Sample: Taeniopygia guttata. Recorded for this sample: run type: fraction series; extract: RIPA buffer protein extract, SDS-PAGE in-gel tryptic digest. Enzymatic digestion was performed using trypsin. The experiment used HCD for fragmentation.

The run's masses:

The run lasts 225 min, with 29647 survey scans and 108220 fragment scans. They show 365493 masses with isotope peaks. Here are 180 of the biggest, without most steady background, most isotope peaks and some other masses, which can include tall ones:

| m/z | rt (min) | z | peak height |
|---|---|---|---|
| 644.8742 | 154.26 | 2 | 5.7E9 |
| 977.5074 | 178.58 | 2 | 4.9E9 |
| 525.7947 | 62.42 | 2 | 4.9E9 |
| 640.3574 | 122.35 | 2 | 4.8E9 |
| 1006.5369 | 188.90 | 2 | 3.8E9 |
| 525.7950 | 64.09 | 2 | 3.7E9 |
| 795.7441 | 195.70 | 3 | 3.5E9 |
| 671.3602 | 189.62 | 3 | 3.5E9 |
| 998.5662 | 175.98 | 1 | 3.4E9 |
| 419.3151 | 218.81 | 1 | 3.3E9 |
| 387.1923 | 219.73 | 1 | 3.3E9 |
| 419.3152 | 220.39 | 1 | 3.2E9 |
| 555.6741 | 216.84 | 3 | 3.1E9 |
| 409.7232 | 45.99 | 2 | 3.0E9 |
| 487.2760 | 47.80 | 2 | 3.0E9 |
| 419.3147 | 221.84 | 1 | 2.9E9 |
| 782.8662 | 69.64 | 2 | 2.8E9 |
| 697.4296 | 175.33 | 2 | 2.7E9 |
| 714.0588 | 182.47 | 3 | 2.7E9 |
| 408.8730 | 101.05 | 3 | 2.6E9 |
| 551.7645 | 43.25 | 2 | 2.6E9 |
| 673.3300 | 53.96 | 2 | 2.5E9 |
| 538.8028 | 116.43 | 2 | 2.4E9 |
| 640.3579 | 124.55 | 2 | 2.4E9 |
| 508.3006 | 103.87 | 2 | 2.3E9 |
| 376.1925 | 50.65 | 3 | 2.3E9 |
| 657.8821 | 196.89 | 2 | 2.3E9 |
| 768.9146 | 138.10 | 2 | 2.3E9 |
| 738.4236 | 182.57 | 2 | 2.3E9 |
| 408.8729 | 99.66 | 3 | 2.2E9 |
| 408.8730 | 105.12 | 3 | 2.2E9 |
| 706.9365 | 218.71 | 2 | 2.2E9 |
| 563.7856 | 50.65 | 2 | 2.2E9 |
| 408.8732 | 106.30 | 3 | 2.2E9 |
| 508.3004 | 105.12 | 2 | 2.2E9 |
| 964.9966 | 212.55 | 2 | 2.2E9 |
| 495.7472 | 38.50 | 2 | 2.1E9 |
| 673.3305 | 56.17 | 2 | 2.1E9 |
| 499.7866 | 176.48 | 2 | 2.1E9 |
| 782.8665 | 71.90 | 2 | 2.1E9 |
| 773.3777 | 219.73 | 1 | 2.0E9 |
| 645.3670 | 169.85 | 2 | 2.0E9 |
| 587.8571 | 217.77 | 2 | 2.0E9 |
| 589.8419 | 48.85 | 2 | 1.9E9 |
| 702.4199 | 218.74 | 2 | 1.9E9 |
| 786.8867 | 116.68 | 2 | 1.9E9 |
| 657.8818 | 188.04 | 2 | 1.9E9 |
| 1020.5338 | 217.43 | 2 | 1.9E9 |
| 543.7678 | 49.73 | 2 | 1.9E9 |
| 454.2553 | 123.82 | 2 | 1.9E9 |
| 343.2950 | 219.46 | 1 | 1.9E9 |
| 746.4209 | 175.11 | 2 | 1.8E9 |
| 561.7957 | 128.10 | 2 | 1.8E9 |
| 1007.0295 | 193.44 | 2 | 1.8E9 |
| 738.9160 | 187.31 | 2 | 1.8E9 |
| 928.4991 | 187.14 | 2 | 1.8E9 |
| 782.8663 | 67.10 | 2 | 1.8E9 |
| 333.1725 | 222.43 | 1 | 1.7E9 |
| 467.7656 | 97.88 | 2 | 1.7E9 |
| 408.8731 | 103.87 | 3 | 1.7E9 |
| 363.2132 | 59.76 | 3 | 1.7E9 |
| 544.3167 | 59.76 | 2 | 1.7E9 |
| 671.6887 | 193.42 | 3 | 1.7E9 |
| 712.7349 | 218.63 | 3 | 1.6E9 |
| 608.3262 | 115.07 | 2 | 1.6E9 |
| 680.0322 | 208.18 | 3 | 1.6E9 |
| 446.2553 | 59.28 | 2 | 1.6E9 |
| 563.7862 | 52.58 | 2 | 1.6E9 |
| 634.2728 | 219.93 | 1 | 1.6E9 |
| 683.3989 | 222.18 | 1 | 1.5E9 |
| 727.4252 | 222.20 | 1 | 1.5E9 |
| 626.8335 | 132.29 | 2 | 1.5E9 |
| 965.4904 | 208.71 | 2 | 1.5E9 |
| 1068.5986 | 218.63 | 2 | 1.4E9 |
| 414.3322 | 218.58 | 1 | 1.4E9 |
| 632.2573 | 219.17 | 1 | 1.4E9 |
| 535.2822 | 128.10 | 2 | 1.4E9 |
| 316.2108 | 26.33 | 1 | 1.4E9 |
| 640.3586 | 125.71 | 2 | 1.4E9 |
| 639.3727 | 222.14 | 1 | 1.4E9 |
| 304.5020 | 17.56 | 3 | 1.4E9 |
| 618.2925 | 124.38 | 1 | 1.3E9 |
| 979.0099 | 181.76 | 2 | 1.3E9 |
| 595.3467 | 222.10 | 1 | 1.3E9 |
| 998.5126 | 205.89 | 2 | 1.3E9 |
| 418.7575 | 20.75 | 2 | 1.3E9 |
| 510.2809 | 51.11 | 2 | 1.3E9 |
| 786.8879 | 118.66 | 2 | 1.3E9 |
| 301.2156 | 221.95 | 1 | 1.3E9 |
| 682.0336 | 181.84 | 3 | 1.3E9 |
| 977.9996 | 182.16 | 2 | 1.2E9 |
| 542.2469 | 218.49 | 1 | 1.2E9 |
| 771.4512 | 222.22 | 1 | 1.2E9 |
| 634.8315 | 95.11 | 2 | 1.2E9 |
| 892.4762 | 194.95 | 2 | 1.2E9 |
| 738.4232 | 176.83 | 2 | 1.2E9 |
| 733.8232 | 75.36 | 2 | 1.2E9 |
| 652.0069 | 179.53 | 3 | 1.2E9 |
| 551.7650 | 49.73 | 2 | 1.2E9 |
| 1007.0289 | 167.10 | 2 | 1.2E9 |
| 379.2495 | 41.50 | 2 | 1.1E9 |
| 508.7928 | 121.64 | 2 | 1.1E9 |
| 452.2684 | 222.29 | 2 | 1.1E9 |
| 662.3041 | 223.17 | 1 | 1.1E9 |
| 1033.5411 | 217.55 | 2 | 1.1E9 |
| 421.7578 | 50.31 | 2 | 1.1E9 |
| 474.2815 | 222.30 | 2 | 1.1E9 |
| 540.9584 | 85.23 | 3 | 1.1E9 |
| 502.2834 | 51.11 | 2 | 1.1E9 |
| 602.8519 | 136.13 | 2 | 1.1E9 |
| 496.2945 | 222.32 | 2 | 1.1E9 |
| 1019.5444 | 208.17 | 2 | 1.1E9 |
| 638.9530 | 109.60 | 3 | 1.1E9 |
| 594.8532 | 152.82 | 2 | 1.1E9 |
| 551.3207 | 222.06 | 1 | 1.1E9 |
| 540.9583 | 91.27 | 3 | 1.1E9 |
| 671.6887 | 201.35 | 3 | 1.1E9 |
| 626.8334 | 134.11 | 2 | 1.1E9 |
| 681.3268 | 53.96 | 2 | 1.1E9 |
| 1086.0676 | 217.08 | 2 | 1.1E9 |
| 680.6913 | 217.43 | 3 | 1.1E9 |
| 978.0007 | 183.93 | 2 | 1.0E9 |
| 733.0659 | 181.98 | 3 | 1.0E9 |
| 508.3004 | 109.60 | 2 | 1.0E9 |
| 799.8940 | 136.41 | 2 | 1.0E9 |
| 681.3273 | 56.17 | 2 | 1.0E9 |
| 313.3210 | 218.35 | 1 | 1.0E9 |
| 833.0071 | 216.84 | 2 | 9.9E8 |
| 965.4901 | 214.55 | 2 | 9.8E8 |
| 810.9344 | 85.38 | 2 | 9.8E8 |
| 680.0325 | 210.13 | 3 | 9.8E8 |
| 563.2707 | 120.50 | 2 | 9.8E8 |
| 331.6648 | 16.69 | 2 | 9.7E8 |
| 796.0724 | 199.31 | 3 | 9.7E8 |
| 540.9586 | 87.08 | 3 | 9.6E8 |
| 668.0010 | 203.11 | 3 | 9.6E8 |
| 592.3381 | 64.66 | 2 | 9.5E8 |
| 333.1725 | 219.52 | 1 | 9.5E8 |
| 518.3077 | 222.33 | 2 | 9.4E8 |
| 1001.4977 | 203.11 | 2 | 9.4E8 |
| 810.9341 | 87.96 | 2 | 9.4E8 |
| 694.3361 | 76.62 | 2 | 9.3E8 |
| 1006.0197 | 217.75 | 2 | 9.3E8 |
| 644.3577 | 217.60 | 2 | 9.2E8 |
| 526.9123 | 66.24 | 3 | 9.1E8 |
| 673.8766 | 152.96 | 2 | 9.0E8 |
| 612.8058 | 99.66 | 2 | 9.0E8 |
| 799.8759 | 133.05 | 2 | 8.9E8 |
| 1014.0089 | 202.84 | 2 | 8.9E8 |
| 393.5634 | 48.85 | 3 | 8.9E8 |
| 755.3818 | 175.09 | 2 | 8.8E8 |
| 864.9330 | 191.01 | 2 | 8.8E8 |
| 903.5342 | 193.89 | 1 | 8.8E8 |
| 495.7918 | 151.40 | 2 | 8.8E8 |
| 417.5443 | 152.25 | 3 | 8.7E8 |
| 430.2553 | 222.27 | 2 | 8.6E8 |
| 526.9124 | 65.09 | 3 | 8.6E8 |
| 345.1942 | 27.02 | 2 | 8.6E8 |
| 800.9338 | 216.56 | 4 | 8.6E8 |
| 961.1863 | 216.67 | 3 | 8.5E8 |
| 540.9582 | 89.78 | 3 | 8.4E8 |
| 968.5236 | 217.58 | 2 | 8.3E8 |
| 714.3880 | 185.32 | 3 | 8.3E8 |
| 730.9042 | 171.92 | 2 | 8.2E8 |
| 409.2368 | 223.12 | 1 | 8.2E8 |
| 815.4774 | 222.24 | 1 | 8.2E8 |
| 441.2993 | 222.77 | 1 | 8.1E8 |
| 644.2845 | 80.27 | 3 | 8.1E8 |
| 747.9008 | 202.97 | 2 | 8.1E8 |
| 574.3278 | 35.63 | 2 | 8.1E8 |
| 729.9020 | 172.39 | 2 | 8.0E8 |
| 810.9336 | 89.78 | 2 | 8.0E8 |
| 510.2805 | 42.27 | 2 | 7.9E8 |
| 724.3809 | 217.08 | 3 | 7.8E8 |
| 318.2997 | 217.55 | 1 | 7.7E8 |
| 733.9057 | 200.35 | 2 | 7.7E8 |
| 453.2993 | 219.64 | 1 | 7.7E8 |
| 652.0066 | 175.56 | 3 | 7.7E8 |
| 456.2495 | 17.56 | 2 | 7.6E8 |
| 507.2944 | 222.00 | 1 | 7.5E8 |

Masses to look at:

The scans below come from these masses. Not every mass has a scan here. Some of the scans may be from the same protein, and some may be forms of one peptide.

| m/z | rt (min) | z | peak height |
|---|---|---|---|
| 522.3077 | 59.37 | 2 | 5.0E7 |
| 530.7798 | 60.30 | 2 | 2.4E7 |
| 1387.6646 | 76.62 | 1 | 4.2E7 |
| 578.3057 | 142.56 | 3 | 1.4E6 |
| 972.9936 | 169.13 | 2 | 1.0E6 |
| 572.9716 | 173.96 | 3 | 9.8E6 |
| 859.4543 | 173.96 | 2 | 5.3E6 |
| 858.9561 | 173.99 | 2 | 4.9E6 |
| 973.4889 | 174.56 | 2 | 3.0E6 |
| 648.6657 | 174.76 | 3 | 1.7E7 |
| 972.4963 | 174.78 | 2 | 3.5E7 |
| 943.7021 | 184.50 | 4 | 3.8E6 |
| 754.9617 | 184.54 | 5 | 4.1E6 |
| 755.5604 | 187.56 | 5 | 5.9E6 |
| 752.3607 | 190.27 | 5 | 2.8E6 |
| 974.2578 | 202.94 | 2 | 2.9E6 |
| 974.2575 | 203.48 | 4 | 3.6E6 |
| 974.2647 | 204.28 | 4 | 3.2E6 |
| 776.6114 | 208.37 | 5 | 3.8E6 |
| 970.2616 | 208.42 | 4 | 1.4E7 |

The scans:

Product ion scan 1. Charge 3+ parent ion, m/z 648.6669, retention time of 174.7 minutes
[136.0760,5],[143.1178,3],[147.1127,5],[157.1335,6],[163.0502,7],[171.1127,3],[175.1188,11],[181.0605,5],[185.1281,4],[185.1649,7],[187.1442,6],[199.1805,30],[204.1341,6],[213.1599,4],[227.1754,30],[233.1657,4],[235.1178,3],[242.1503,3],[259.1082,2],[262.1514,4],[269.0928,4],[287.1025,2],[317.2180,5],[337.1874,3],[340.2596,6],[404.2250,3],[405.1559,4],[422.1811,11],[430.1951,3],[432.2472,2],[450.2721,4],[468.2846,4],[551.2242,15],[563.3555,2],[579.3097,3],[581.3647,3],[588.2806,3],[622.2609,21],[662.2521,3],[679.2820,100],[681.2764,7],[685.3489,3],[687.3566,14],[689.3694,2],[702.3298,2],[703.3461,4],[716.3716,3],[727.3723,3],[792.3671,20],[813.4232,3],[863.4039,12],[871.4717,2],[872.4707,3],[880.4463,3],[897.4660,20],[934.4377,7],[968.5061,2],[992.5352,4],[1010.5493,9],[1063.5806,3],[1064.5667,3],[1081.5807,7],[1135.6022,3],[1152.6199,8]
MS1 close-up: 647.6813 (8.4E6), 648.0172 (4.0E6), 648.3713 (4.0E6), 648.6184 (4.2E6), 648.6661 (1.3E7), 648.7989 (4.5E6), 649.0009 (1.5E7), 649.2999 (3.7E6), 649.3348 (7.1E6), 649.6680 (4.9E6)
Proposed peptide: IGPSILNSDLAALGAEC(cam)SR [near certain]
Fragment annotation: y1 at 175.1188; y2 at 262.1514; y3 at 422.1811; y4 at 551.2242; y5 at 622.2609; y6 at 679.2820; y7 at 792.3671; y8 at 863.4039; y9 at 934.4377; b2 at 171.1127; b5 at 468.2846; b6 at 581.3647; b9 at 897.4660; b10 at 1010.5493; b11 at 1081.5807; b12 at 1152.6199; y3-NH3 at 405.1559; y6-NH3 at 662.2521; b4-H2O at 337.1874; b5-H2O at 450.2721; b6-H2O at 563.3555; b9-NH3 at 880.4463; b10-H2O at 992.5352; b11-H2O at 1063.5806; b11-NH3 at 1064.5667; b12-NH3 at 1135.6022; a2 at 143.1178; int LA-CO at 157.1335; int LA at 185.1281; int IL-CO at 199.1805; int IL at 227.1754; int ALG at 242.1503; int LNSD at 430.1951

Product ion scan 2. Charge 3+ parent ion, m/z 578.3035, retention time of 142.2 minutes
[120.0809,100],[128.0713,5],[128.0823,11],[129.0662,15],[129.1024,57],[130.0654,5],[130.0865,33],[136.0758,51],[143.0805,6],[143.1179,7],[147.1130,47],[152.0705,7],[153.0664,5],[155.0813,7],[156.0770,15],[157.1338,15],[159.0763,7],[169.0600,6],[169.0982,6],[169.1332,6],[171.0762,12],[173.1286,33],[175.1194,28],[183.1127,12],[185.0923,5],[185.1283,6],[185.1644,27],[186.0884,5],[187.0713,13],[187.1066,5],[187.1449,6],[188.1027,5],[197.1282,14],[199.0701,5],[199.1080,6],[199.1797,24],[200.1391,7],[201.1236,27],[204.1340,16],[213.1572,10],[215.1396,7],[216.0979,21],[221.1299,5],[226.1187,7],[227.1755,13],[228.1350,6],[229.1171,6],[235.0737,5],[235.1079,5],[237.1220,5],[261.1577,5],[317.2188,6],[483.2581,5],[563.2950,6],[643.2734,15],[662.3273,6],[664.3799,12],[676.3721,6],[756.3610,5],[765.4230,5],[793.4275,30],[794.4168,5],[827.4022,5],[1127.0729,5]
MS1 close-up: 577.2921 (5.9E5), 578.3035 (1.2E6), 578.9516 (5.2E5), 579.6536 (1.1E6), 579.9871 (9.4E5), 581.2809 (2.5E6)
Proposed peptide: RPPLAEELALSM(ox)DFK [very likely]
Fragment annotation: y1 at 147.1130; y5 at 643.2734; y6 at 756.3610; y7 at 827.4022; b6 at 664.3799; b7 at 793.4275; y1-H2O at 129.1024; y1-NH3 at 130.0865; a7 at 765.4230; immonium F at 120.0809

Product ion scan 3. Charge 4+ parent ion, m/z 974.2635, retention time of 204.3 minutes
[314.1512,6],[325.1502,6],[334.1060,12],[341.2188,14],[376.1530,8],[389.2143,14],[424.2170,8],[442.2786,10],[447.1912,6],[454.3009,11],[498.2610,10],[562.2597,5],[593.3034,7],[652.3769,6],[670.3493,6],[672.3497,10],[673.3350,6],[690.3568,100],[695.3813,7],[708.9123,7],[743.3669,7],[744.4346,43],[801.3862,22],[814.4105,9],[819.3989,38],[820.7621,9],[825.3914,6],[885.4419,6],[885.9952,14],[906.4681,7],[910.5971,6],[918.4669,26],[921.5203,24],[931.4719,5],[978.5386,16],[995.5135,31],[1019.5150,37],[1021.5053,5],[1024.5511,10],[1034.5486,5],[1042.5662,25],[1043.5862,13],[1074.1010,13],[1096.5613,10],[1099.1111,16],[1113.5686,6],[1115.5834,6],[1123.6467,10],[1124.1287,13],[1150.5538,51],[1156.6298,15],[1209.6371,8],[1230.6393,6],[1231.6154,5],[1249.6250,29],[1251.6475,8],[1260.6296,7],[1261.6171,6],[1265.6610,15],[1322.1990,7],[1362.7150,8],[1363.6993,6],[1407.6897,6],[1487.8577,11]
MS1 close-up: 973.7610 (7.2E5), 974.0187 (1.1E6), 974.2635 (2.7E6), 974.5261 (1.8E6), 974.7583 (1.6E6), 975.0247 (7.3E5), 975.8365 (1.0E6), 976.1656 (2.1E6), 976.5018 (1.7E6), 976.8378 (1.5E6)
Proposed peptide: VGLAIKPGTTVEHLAPWANQIDM(ox)ALVMTVEPGFGGQK via the M+2 peak [near certain]
Fragment annotation: y4 at 389.2143; y6 at 593.3034; y7 at 690.3568; y8 at 819.3989; y9 at 918.4669; y10 at 1019.5150; y11 at 1150.5538; y12 at 1249.6250; y13 at 1362.7150; y34^4 at 906.4681; b4 at 341.2188; b5 at 454.3009; b13^2 at 652.3769; b14^2 at 708.9123; b15 at 1487.8577; b15^2 at 744.4346; b17^2 at 885.9952; b18^2 at 921.5203; b19^2 at 978.5386; b20^2 at 1042.5662; b20^3 at 695.3813; b21^2 at 1099.1111; b22^2 at 1156.6298; b24^2 at 1265.6610; b25^2 at 1322.1990; y7-NH3 at 673.3350; y8-H2O at 801.3862; y12-H2O at 1231.6154; int DM(ox)A at 334.1060; int IDM(ox) at 376.1530; int IDM(ox)A at 447.1912

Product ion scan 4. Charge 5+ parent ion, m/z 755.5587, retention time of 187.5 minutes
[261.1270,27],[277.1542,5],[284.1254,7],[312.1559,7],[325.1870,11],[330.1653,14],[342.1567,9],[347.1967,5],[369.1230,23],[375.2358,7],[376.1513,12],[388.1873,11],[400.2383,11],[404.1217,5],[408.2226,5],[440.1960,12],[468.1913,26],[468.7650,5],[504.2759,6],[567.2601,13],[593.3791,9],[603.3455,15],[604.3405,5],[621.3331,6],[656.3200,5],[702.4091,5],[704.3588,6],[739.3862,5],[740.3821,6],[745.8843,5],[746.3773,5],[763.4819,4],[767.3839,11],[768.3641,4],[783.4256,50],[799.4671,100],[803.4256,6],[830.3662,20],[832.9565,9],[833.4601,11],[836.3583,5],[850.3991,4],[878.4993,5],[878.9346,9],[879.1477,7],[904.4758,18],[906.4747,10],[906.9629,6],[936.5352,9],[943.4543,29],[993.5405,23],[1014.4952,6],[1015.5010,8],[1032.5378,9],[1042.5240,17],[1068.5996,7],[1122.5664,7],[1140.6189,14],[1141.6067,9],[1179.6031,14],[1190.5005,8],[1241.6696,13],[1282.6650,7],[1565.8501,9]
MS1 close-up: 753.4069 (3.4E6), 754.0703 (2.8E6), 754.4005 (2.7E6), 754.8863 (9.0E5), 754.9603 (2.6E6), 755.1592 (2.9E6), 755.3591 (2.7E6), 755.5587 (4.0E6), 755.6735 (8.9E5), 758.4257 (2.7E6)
Proposed peptide: M(ox)LDC(cam)GADYLHLDVMDGHFVPNITFGHPVVESLR via the M+3 peak [very likely]
Fragment annotation: y3 at 375.2358; y4 at 504.2759; y5 at 603.3455; y6 at 702.4091; y7 at 799.4671; y7^2 at 400.2383; y8 at 936.5352; y8^2 at 468.7650; y9 at 993.5405; y10 at 1140.6189; y11 at 1241.6696; y11^2 at 621.3331; y14 at 1565.8501; y14^2 at 783.4256; y15^2 at 832.9565; b2 at 261.1270; b3 at 376.1513; b3-CH4SO at 312.1559; p^4 at 943.4543; int YL at 277.1542; int PNI at 325.1870; int ESL at 330.1653; int GHF at 342.1567; int DC(cam)GA at 404.1217; y15^2+i at 833.4601

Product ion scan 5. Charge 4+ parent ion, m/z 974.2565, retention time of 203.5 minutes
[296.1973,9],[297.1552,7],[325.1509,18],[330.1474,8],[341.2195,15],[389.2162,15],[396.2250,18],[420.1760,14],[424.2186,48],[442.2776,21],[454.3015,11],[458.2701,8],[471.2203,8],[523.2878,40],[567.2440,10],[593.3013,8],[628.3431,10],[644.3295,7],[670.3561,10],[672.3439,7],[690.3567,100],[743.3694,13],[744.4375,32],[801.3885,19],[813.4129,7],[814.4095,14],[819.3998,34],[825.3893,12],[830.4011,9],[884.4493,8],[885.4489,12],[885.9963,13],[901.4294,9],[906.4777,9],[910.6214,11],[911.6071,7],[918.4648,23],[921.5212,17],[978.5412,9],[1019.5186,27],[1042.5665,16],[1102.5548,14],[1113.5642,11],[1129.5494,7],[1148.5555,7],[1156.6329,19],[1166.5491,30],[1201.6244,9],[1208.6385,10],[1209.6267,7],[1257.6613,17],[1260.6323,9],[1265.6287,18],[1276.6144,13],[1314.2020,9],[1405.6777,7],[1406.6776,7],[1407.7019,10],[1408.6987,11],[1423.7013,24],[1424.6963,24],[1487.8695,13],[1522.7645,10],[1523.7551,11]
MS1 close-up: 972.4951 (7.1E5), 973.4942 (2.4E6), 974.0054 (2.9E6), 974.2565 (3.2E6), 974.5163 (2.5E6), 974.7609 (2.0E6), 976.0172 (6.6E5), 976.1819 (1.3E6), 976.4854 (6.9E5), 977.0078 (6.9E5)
Proposed peptide: VGLAIKPGTTVEHLAPWANQIDMALVM(ox)TVEPGFGGQK via the M+2 peak [very likely]
Fragment annotation: y4 at 389.2162; y6 at 593.3013; y6^2 at 297.1552; y7 at 690.3567; y8 at 819.3998; y9 at 918.4648; y10 at 1019.5186; y11 at 1166.5491; y12 at 1265.6287; b4 at 341.2195; b5 at 454.3015; b15 at 1487.8695; b15^2 at 744.4375; b17^2 at 885.9963; b18^2 at 921.5212; b19^2 at 978.5412; b20^2 at 1042.5665; b22^2 at 1156.6329; b24^2 at 1257.6613; b25^2 at 1314.2020; y8-H2O at 801.3885; y9-NH3 at 901.4294; y11-CH4SO at 1102.5548; y11-H2O at 1148.5555; y12-CH4SO at 1201.6244; int NQID at 471.2203

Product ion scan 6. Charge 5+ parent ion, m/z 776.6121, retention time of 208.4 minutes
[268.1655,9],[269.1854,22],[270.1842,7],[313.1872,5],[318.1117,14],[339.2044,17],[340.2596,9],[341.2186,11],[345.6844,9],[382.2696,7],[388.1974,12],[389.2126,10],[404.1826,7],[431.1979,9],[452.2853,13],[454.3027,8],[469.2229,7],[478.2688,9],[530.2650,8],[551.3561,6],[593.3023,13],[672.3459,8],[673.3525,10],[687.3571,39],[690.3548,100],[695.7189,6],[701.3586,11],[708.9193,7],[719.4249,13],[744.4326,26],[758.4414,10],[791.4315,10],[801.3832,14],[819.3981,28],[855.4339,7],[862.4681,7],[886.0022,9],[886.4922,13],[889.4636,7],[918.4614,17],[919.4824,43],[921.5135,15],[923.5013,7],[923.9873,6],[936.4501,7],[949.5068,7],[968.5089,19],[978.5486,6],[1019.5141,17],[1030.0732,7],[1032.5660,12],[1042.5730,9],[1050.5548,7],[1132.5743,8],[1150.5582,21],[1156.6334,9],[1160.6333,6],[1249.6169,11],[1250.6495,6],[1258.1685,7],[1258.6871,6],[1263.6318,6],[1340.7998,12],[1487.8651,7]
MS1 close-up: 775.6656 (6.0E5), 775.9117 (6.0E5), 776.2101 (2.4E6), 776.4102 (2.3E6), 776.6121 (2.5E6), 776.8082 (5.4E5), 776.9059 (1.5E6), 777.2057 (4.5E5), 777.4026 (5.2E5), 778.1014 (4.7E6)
Proposed peptide: VGLAIKPGTTVEHLAPWANQIDMALVMTVEPGFGGQK via the M+3 peak [near certain]
Fragment annotation: y4 at 389.2126; y6 at 593.3023; y7 at 690.3548; y7^2 at 345.6844; y8 at 819.3981; y9 at 918.4614; y10 at 1019.5141; y11 at 1150.5582; y12 at 1249.6169; b3 at 270.1842; b4 at 341.2186; b5 at 454.3027; b14^2 at 708.9193; b15 at 1487.8651; b15^2 at 744.4326; b17^2 at 886.0022; b18^2 at 921.5135; b19^2 at 978.5486; b20^2 at 1042.5730; b22^2 at 1156.6334; y8-H2O at 801.3832; y13-NH3^2 at 673.3525; int DMA at 318.1117; int IDMA at 431.1979; int PWAN at 469.2229

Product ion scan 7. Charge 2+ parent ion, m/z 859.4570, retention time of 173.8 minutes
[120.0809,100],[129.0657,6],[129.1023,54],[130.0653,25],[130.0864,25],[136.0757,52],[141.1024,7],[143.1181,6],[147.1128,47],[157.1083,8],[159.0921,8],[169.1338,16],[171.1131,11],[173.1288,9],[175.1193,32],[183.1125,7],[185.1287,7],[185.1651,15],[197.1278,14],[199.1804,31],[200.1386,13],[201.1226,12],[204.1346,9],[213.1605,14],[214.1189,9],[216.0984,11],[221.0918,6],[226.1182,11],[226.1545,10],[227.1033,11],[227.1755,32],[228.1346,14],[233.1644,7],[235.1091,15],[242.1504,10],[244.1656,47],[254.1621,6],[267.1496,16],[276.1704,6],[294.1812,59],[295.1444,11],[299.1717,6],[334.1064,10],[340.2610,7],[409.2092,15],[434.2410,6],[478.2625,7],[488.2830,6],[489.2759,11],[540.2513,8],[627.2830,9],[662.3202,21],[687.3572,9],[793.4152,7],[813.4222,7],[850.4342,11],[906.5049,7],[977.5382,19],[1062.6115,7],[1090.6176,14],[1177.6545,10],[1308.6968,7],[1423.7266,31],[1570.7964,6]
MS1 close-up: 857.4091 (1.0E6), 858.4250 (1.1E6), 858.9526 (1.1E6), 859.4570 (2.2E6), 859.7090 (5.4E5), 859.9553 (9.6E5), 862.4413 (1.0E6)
Proposed peptide: RPPLAEELALSMDFK via the M+1 peak [near certain]
Fragment annotation: y1 at 147.1128; y2 at 294.1812; y3 at 409.2092; y4 at 540.2513; y5 at 627.2830; b2 at 254.1621; b7 at 793.4152; b8 at 906.5049; b9 at 977.5382; b9^2 at 489.2759; b10 at 1090.6176; b11 at 1177.6545; b12 at 1308.6968; b13 at 1423.7266; b14 at 1570.7964; y1-H2O at 129.1023; y1-NH3 at 130.0864; y2-H2O at 276.1704; p-NH3^2 at 850.4342; int SMD at 334.1064; immonium F at 120.0809

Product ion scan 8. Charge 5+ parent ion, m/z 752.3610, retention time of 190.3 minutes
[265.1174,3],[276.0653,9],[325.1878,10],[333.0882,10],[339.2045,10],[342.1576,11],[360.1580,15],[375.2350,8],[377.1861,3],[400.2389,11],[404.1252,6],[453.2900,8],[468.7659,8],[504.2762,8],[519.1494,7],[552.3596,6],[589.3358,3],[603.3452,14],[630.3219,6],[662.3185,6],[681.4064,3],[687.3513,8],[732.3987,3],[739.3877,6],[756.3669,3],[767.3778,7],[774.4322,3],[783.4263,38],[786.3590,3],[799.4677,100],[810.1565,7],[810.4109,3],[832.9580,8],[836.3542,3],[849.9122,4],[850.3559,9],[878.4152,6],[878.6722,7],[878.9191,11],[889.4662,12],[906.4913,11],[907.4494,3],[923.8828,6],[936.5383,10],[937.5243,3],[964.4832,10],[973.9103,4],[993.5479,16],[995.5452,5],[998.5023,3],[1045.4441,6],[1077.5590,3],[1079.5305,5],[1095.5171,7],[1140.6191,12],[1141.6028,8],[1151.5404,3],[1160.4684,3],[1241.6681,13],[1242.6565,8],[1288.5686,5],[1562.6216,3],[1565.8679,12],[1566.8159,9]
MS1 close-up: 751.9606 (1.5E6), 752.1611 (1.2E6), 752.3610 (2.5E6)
Proposed peptide: MLDC(cam)GADYLHLDVMDGHFVPNITFGHPVVESLR via the M+3 peak [very likely]
Fragment annotation: y3 at 375.2350; y4 at 504.2762; y5 at 603.3452; y7 at 799.4677; y7^2 at 400.2389; y8 at 936.5383; y8^2 at 468.7659; y9 at 993.5479; y10 at 1140.6191; y11 at 1241.6681; y14 at 1565.8679; y14^2 at 783.4263; y15^2 at 832.9580; y16^2 at 906.4913; b3 at 360.1580; y14-H2O^2 at 774.4322; int DC(cam) at 276.0653; int PNI at 325.1878; int DC(cam)G at 333.0882; int GHF at 342.1576; int DC(cam)GA at 404.1252; int PNITFG at 630.3219

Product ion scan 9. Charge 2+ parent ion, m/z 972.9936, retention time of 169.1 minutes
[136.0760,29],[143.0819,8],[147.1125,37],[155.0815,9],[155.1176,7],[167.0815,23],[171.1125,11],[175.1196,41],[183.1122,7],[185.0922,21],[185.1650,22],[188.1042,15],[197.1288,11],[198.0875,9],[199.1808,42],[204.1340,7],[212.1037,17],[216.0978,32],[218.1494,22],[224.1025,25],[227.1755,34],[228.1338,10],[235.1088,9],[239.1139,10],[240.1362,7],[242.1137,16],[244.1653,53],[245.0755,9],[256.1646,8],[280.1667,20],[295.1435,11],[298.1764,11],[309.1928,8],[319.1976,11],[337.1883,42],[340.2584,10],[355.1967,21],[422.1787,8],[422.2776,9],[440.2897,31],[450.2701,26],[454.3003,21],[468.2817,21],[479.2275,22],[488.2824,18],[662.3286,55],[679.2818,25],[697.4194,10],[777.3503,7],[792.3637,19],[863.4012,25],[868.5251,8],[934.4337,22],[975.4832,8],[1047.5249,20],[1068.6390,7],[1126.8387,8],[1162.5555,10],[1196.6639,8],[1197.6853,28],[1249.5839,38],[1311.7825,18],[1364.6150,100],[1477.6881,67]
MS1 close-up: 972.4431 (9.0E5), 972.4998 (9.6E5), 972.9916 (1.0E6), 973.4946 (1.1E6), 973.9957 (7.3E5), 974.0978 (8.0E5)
Compared with scan 1, this peptide measures about 0.99 Da heavier. Shared peaks include that scan's b2, b5, y1, y3, y6, y7, y8 and y9.
Proposed peptide: IGPSILN(deam)SDLAALGAEC(cam)SR [near certain]
Fragment annotation: y1 at 175.1196; y3 at 422.1787; y6 at 679.2818; y7 at 792.3637; y8 at 863.4012; y9 at 934.4337; y10 at 1047.5249; y11 at 1162.5555; y12 at 1249.5839; y13 at 1364.6150; y14 at 1477.6881; b2 at 171.1125; b4 at 355.1967; b5 at 468.2817; b4-H2O at 337.1883; b5-H2O at 450.2701; int GPS-H2O at 224.1025; int GPS at 242.1137; int LAA at 256.1646; int PSI-H2O at 280.1667; int PSI at 298.1764

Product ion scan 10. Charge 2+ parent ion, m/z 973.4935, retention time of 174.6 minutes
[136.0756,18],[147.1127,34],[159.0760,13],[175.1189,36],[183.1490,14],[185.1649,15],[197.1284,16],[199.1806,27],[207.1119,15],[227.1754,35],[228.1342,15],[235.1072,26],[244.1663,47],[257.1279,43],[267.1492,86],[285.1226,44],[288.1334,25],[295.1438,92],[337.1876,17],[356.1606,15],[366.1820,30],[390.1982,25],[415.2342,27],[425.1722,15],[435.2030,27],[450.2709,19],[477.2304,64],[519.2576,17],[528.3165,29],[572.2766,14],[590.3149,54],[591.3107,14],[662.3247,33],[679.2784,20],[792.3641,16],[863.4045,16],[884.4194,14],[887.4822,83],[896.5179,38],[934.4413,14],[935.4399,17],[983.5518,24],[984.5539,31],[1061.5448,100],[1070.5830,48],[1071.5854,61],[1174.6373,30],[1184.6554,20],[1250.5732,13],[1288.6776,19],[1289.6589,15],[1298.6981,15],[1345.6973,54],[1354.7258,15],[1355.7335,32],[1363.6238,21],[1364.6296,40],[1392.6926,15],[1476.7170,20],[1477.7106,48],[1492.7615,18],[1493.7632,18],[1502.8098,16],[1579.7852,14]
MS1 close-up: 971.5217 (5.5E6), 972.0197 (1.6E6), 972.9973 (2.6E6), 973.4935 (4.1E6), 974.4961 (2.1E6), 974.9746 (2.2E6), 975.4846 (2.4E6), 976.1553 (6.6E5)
Proposed peptide: IGPSILN(deam)SDLAALGAEC(cam)SR via the M+1 peak [likely]; or IGPSILNSDLAALGAEC(cam)SR via the M+2 peak [long shot]
Fragment annotation for the first candidate: y1 at 175.1189; y6 at 679.2784; y7 at 792.3641; y8 at 863.4045; y9 at 934.4413; y13 at 1364.6296; y14 at 1477.7106; b4-H2O at 337.1876; b5-H2O at 450.2709; y9+i at 935.4399

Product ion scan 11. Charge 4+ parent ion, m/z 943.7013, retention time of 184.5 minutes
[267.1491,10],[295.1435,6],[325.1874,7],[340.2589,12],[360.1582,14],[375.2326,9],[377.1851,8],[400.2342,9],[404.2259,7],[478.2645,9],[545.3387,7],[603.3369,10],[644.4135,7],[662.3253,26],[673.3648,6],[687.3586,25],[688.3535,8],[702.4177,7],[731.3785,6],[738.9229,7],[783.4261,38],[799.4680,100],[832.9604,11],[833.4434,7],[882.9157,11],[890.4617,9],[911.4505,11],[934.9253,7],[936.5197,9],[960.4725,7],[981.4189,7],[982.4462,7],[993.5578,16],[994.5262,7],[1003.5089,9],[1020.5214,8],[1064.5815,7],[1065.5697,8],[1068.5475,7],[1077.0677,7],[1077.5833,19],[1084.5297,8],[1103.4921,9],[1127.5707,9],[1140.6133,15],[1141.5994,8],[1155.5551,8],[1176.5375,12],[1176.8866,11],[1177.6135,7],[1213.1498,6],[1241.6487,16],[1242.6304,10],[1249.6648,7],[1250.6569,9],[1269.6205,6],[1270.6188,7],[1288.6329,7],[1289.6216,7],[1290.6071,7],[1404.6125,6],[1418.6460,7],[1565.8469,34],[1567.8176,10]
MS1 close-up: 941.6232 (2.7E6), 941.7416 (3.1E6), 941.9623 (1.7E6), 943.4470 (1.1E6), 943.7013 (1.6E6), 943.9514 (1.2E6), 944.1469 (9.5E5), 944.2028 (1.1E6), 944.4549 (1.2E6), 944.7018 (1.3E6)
Proposed peptide: MLDC(cam)GADYLHLDVM(ox)DGHFVPNITFGHPVVESLR via the M+1 peak [likely]
Fragment annotation: y3 at 375.2326; y5 at 603.3369; y6 at 702.4177; y7 at 799.4680; y7^2 at 400.2342; y8 at 936.5197; y9 at 993.5578; y10 at 1140.6133; y11 at 1241.6487; y14 at 1565.8469; y14^2 at 783.4261; y15^2 at 832.9604; y24^3 at 911.4505; y26^3 at 1003.5089; y29^3 at 1084.5297; b3 at 360.1582; b12 at 1404.6125; b19^2 at 1103.4921; y18-H2O^2 at 994.5262; y23-NH3^2 at 1289.6216; int PNI at 325.1874

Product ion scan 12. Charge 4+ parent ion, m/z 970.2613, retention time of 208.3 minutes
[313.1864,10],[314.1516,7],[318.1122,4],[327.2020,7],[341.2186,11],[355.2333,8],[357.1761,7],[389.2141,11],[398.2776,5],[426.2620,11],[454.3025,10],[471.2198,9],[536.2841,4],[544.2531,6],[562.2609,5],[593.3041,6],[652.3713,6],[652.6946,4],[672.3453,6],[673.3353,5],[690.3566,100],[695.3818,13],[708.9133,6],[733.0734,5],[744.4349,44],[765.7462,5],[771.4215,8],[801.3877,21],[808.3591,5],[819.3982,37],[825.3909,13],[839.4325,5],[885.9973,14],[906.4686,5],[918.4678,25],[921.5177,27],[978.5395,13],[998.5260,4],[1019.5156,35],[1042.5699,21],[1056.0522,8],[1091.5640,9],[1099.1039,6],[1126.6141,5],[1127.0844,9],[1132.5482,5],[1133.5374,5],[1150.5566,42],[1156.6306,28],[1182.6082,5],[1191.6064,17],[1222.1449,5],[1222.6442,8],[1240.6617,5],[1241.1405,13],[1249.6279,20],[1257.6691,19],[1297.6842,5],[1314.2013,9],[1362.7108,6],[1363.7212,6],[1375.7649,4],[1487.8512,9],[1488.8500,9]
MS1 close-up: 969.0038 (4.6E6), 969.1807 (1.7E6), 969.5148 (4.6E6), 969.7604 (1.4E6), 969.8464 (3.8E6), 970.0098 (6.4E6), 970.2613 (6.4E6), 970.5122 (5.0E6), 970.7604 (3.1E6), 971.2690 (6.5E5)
Proposed peptide: VGLAIKPGTTVEHLAPWANQIDMALVMTVEPGFGGQK via the M+2 peak [near certain]
Fragment annotation: y4 at 389.2141; y5 at 536.2841; y6 at 593.3041; y7 at 690.3566; y8 at 819.3982; y9 at 918.4678; y10 at 1019.5156; y11 at 1150.5566; y12 at 1249.6279; y13 at 1362.7108; b4 at 341.2186; b5 at 454.3025; b13^2 at 652.3713; b14^2 at 708.9133; b15 at 1487.8512; b15^2 at 744.4349; b17^2 at 885.9973; b18^2 at 921.5177; b19^2 at 978.5395; b19^3 at 652.6946; b20^2 at 1042.5699; b20^3 at 695.3818; b21^2 at 1099.1039; b21^3 at 733.0734; b22^2 at 1156.6306; b22^3 at 771.4215; b23^2 at 1222.1449; b24^2 at 1257.6691; b25^2 at 1314.2013; y7-NH3 at 673.3353; y8-H2O at 801.3877; y11-H2O at 1132.5482; y11-NH3 at 1133.5374; int DMA at 318.1122; int GLAI at 355.2333; int QID at 357.1761; int NQID at 471.2198; int PGFGGQ at 544.2531; b23^2+i at 1222.6442; y13+i at 1363.7212; b15+i at 1488.8500

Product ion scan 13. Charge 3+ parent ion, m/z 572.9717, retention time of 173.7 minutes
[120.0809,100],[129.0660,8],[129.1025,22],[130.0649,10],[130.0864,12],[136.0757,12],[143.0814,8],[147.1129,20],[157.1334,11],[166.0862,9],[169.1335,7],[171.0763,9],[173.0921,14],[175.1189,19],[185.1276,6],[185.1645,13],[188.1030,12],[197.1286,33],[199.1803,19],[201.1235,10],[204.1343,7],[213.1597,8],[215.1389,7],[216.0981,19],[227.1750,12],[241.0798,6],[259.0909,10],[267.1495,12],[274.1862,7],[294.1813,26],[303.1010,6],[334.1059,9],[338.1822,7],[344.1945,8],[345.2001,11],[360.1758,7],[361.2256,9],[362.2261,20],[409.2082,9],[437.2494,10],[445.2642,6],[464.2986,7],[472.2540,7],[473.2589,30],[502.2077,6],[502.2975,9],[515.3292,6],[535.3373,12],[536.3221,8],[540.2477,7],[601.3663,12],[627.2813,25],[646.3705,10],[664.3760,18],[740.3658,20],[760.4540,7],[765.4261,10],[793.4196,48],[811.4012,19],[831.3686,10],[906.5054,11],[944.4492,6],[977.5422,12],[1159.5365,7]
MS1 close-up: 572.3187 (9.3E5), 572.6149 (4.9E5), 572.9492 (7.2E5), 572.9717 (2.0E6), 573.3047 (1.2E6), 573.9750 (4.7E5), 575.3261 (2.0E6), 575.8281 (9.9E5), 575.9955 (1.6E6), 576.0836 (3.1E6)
Compared with scan 2, the neutral mass is about 16.00 Da lighter. Recurring here: scan 2's b6, b7 and y1. Shifted by that mass: that scan's y5 to 627.2813, y6 to 740.3658, y7 to 811.4012.
Proposed peptide: RPPLAEELALSMDFK [near certain]
Fragment annotation: y1 at 147.1129; y2 at 294.1813; y3 at 409.2082; y4 at 540.2477; y5 at 627.2813; y6 at 740.3658; y7 at 811.4012; b4 at 464.2986; b5 at 535.3373; b6 at 664.3760; b7 at 793.4196; b8 at 906.5054; b9 at 977.5422; y1-H2O at 129.1025; y1-NH3 at 130.0864; b6-H2O at 646.3705; a7 at 765.4261; int LA-CO at 157.1334; int LA at 185.1276; int EE-H2O at 241.0798; int EE at 259.0909; int SMD at 334.1059; immonium F at 120.0809
Probable co-eluting peptide: ISHVVPQDTELLGHLMVVAAR/4 at m/z 572.07, with y1 at 175.1189; b2 at 201.1235; b3 at 338.1822; b4 at 437.2494; y5 at 515.3292; b5 at 536.3221

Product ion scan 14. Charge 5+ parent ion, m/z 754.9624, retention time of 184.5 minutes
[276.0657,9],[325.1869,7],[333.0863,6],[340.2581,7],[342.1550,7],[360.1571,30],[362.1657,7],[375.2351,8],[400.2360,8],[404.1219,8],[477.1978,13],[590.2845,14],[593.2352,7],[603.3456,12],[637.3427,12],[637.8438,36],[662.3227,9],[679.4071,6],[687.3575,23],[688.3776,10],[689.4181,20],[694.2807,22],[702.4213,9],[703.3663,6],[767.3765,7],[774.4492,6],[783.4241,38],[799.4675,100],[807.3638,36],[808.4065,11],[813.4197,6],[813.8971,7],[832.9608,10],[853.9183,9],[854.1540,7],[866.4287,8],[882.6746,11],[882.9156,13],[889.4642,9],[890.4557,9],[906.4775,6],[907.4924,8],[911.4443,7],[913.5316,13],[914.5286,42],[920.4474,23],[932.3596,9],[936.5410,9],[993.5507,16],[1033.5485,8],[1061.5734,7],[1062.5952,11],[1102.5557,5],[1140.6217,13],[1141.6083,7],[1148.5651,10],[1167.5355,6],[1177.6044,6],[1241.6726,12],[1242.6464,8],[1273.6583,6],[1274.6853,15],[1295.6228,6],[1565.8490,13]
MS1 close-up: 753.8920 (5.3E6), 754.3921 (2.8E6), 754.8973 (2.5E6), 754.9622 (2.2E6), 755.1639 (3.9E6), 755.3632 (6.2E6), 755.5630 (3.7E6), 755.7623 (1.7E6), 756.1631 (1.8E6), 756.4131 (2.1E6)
Proposed peptide: MLDC(cam)GADYLHLDVM(ox)DGHFVPNITFGHPVVESLR [very likely]
Fragment annotation: y3 at 375.2351; y5 at 603.3456; y6 at 702.4213; y7 at 799.4675; y7^2 at 400.2360; y8 at 936.5410; y9 at 993.5507; y10 at 1140.6217; y11 at 1241.6726; y14 at 1565.8490; y14^2 at 783.4241; y15^2 at 832.9608; y16^2 at 906.4775; y24^3 at 911.4443; b3 at 360.1571; b3-H2O at 342.1550; int PNI at 325.1869; int DC(cam)G at 333.0863; int DC(cam)GA at 404.1219

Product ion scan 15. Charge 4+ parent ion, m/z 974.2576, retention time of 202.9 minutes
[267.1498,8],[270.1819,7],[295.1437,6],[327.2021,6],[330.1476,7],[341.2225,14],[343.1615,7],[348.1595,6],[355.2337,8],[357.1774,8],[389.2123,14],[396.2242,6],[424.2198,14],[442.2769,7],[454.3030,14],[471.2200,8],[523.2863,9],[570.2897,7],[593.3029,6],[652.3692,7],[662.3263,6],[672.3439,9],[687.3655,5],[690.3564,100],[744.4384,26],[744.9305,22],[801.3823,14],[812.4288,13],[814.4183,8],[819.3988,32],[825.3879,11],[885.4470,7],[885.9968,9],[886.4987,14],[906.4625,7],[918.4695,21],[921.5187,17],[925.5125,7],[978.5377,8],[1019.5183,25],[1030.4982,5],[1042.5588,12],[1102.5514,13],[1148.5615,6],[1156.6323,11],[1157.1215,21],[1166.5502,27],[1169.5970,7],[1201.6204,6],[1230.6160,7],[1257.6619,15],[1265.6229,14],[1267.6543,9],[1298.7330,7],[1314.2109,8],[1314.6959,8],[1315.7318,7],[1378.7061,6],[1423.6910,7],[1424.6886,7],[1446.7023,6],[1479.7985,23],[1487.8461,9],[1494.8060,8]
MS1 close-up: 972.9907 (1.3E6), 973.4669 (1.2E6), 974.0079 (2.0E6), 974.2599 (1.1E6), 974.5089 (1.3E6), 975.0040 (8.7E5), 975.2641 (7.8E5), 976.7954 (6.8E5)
Proposed peptide: VGLAIKPGTTVEHLAPWANQIDMALVM(ox)TVEPGFGGQK via the M+2 peak [very likely]
Fragment annotation: y4 at 389.2123; y6 at 593.3029; y7 at 690.3564; y8 at 819.3988; y9 at 918.4695; y10 at 1019.5183; y11 at 1166.5502; y12 at 1265.6229; y13 at 1378.7061; y34^4 at 906.4625; b3 at 270.1819; b4 at 341.2225; b5 at 454.3030; b13^2 at 652.3692; b15 at 1487.8461; b15^2 at 744.4384; b17^2 at 885.9968; b18^2 at 921.5187; b19^2 at 978.5377; b20^2 at 1042.5588; b22^2 at 1156.6323; b24^2 at 1257.6619; b25^2 at 1314.2109; y8-H2O at 801.3823; y11-CH4SO at 1102.5514; y12-CH4SO at 1201.6204; int VM(ox)T-H2O at 330.1476; int VM(ox)T at 348.1595; int GLAI at 355.2337; int QID at 357.1774; int NQID at 471.2200; b17^2+i at 886.4987

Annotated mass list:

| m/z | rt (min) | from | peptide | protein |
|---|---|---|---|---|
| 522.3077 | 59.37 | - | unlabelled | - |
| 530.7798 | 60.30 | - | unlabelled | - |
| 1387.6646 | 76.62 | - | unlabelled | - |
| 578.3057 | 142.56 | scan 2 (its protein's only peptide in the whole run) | RPPLAEELALSM(ox)DFK | Transmembrane ascorbate-dependent reductase CYB561 (H0YUR3) (rests on one peptide) |
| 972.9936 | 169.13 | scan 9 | IGPSILN(deam)SDLAALGAEC(cam)SR | RPE |
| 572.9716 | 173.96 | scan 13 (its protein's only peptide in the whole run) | RPPLAEELALSMDFK | Transmembrane ascorbate-dependent reductase CYB561 (H0YUR3) (rests on one peptide) |
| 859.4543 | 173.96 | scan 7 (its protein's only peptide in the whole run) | RPPLAEELALSMDFK via the M+1 peak | Transmembrane ascorbate-dependent reductase CYB561 (H0YUR3) (rests on one peptide) |
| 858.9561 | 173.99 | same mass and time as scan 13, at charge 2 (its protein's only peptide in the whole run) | RPPLAEELALSMDFK | Transmembrane ascorbate-dependent reductase CYB561 (H0YUR3) (rests on one peptide) |
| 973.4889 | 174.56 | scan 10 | IGPSILN(deam)SDLAALGAEC(cam)SR via the M+1 peak (uncertain) | RPE |
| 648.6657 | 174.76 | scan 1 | IGPSILNSDLAALGAEC(cam)SR | RPE |
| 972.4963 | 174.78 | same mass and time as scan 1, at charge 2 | IGPSILNSDLAALGAEC(cam)SR | RPE |
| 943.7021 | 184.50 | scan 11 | MLDC(cam)GADYLHLDVM(ox)DGHFVPNITFGHPVVESLR via the M+1 peak (uncertain) | RPE, if the peptide is right |
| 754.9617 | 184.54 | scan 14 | MLDC(cam)GADYLHLDVM(ox)DGHFVPNITFGHPVVESLR | RPE |
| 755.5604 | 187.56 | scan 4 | M(ox)LDC(cam)GADYLHLDVMDGHFVPNITFGHPVVESLR via the M+3 peak | RPE |
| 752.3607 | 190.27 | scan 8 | MLDC(cam)GADYLHLDVMDGHFVPNITFGHPVVESLR via the M+3 peak | RPE |
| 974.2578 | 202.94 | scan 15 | VGLAIKPGTTVEHLAPWANQIDMALVM(ox)TVEPGFGGQK via the M+2 peak | RPE |
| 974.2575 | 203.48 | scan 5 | VGLAIKPGTTVEHLAPWANQIDMALVM(ox)TVEPGFGGQK via the M+2 peak | RPE |
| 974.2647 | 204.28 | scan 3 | VGLAIKPGTTVEHLAPWANQIDM(ox)ALVMTVEPGFGGQK via the M+2 peak | RPE |
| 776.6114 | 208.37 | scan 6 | VGLAIKPGTTVEHLAPWANQIDMALVMTVEPGFGGQK via the M+3 peak | RPE |
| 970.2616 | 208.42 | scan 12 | VGLAIKPGTTVEHLAPWANQIDMALVMTVEPGFGGQK via the M+2 peak | RPE |

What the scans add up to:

- Scans 1, 3, 4, 5, 6, 8, 9, 10, 12, 14 and 15: 3 peptides of ribulose-phosphate 3-epimerase (RPE, H0ZMA5). These scans cover residues 59-110 and 167-203 of its 280 residues. Scan 11 may belong here too.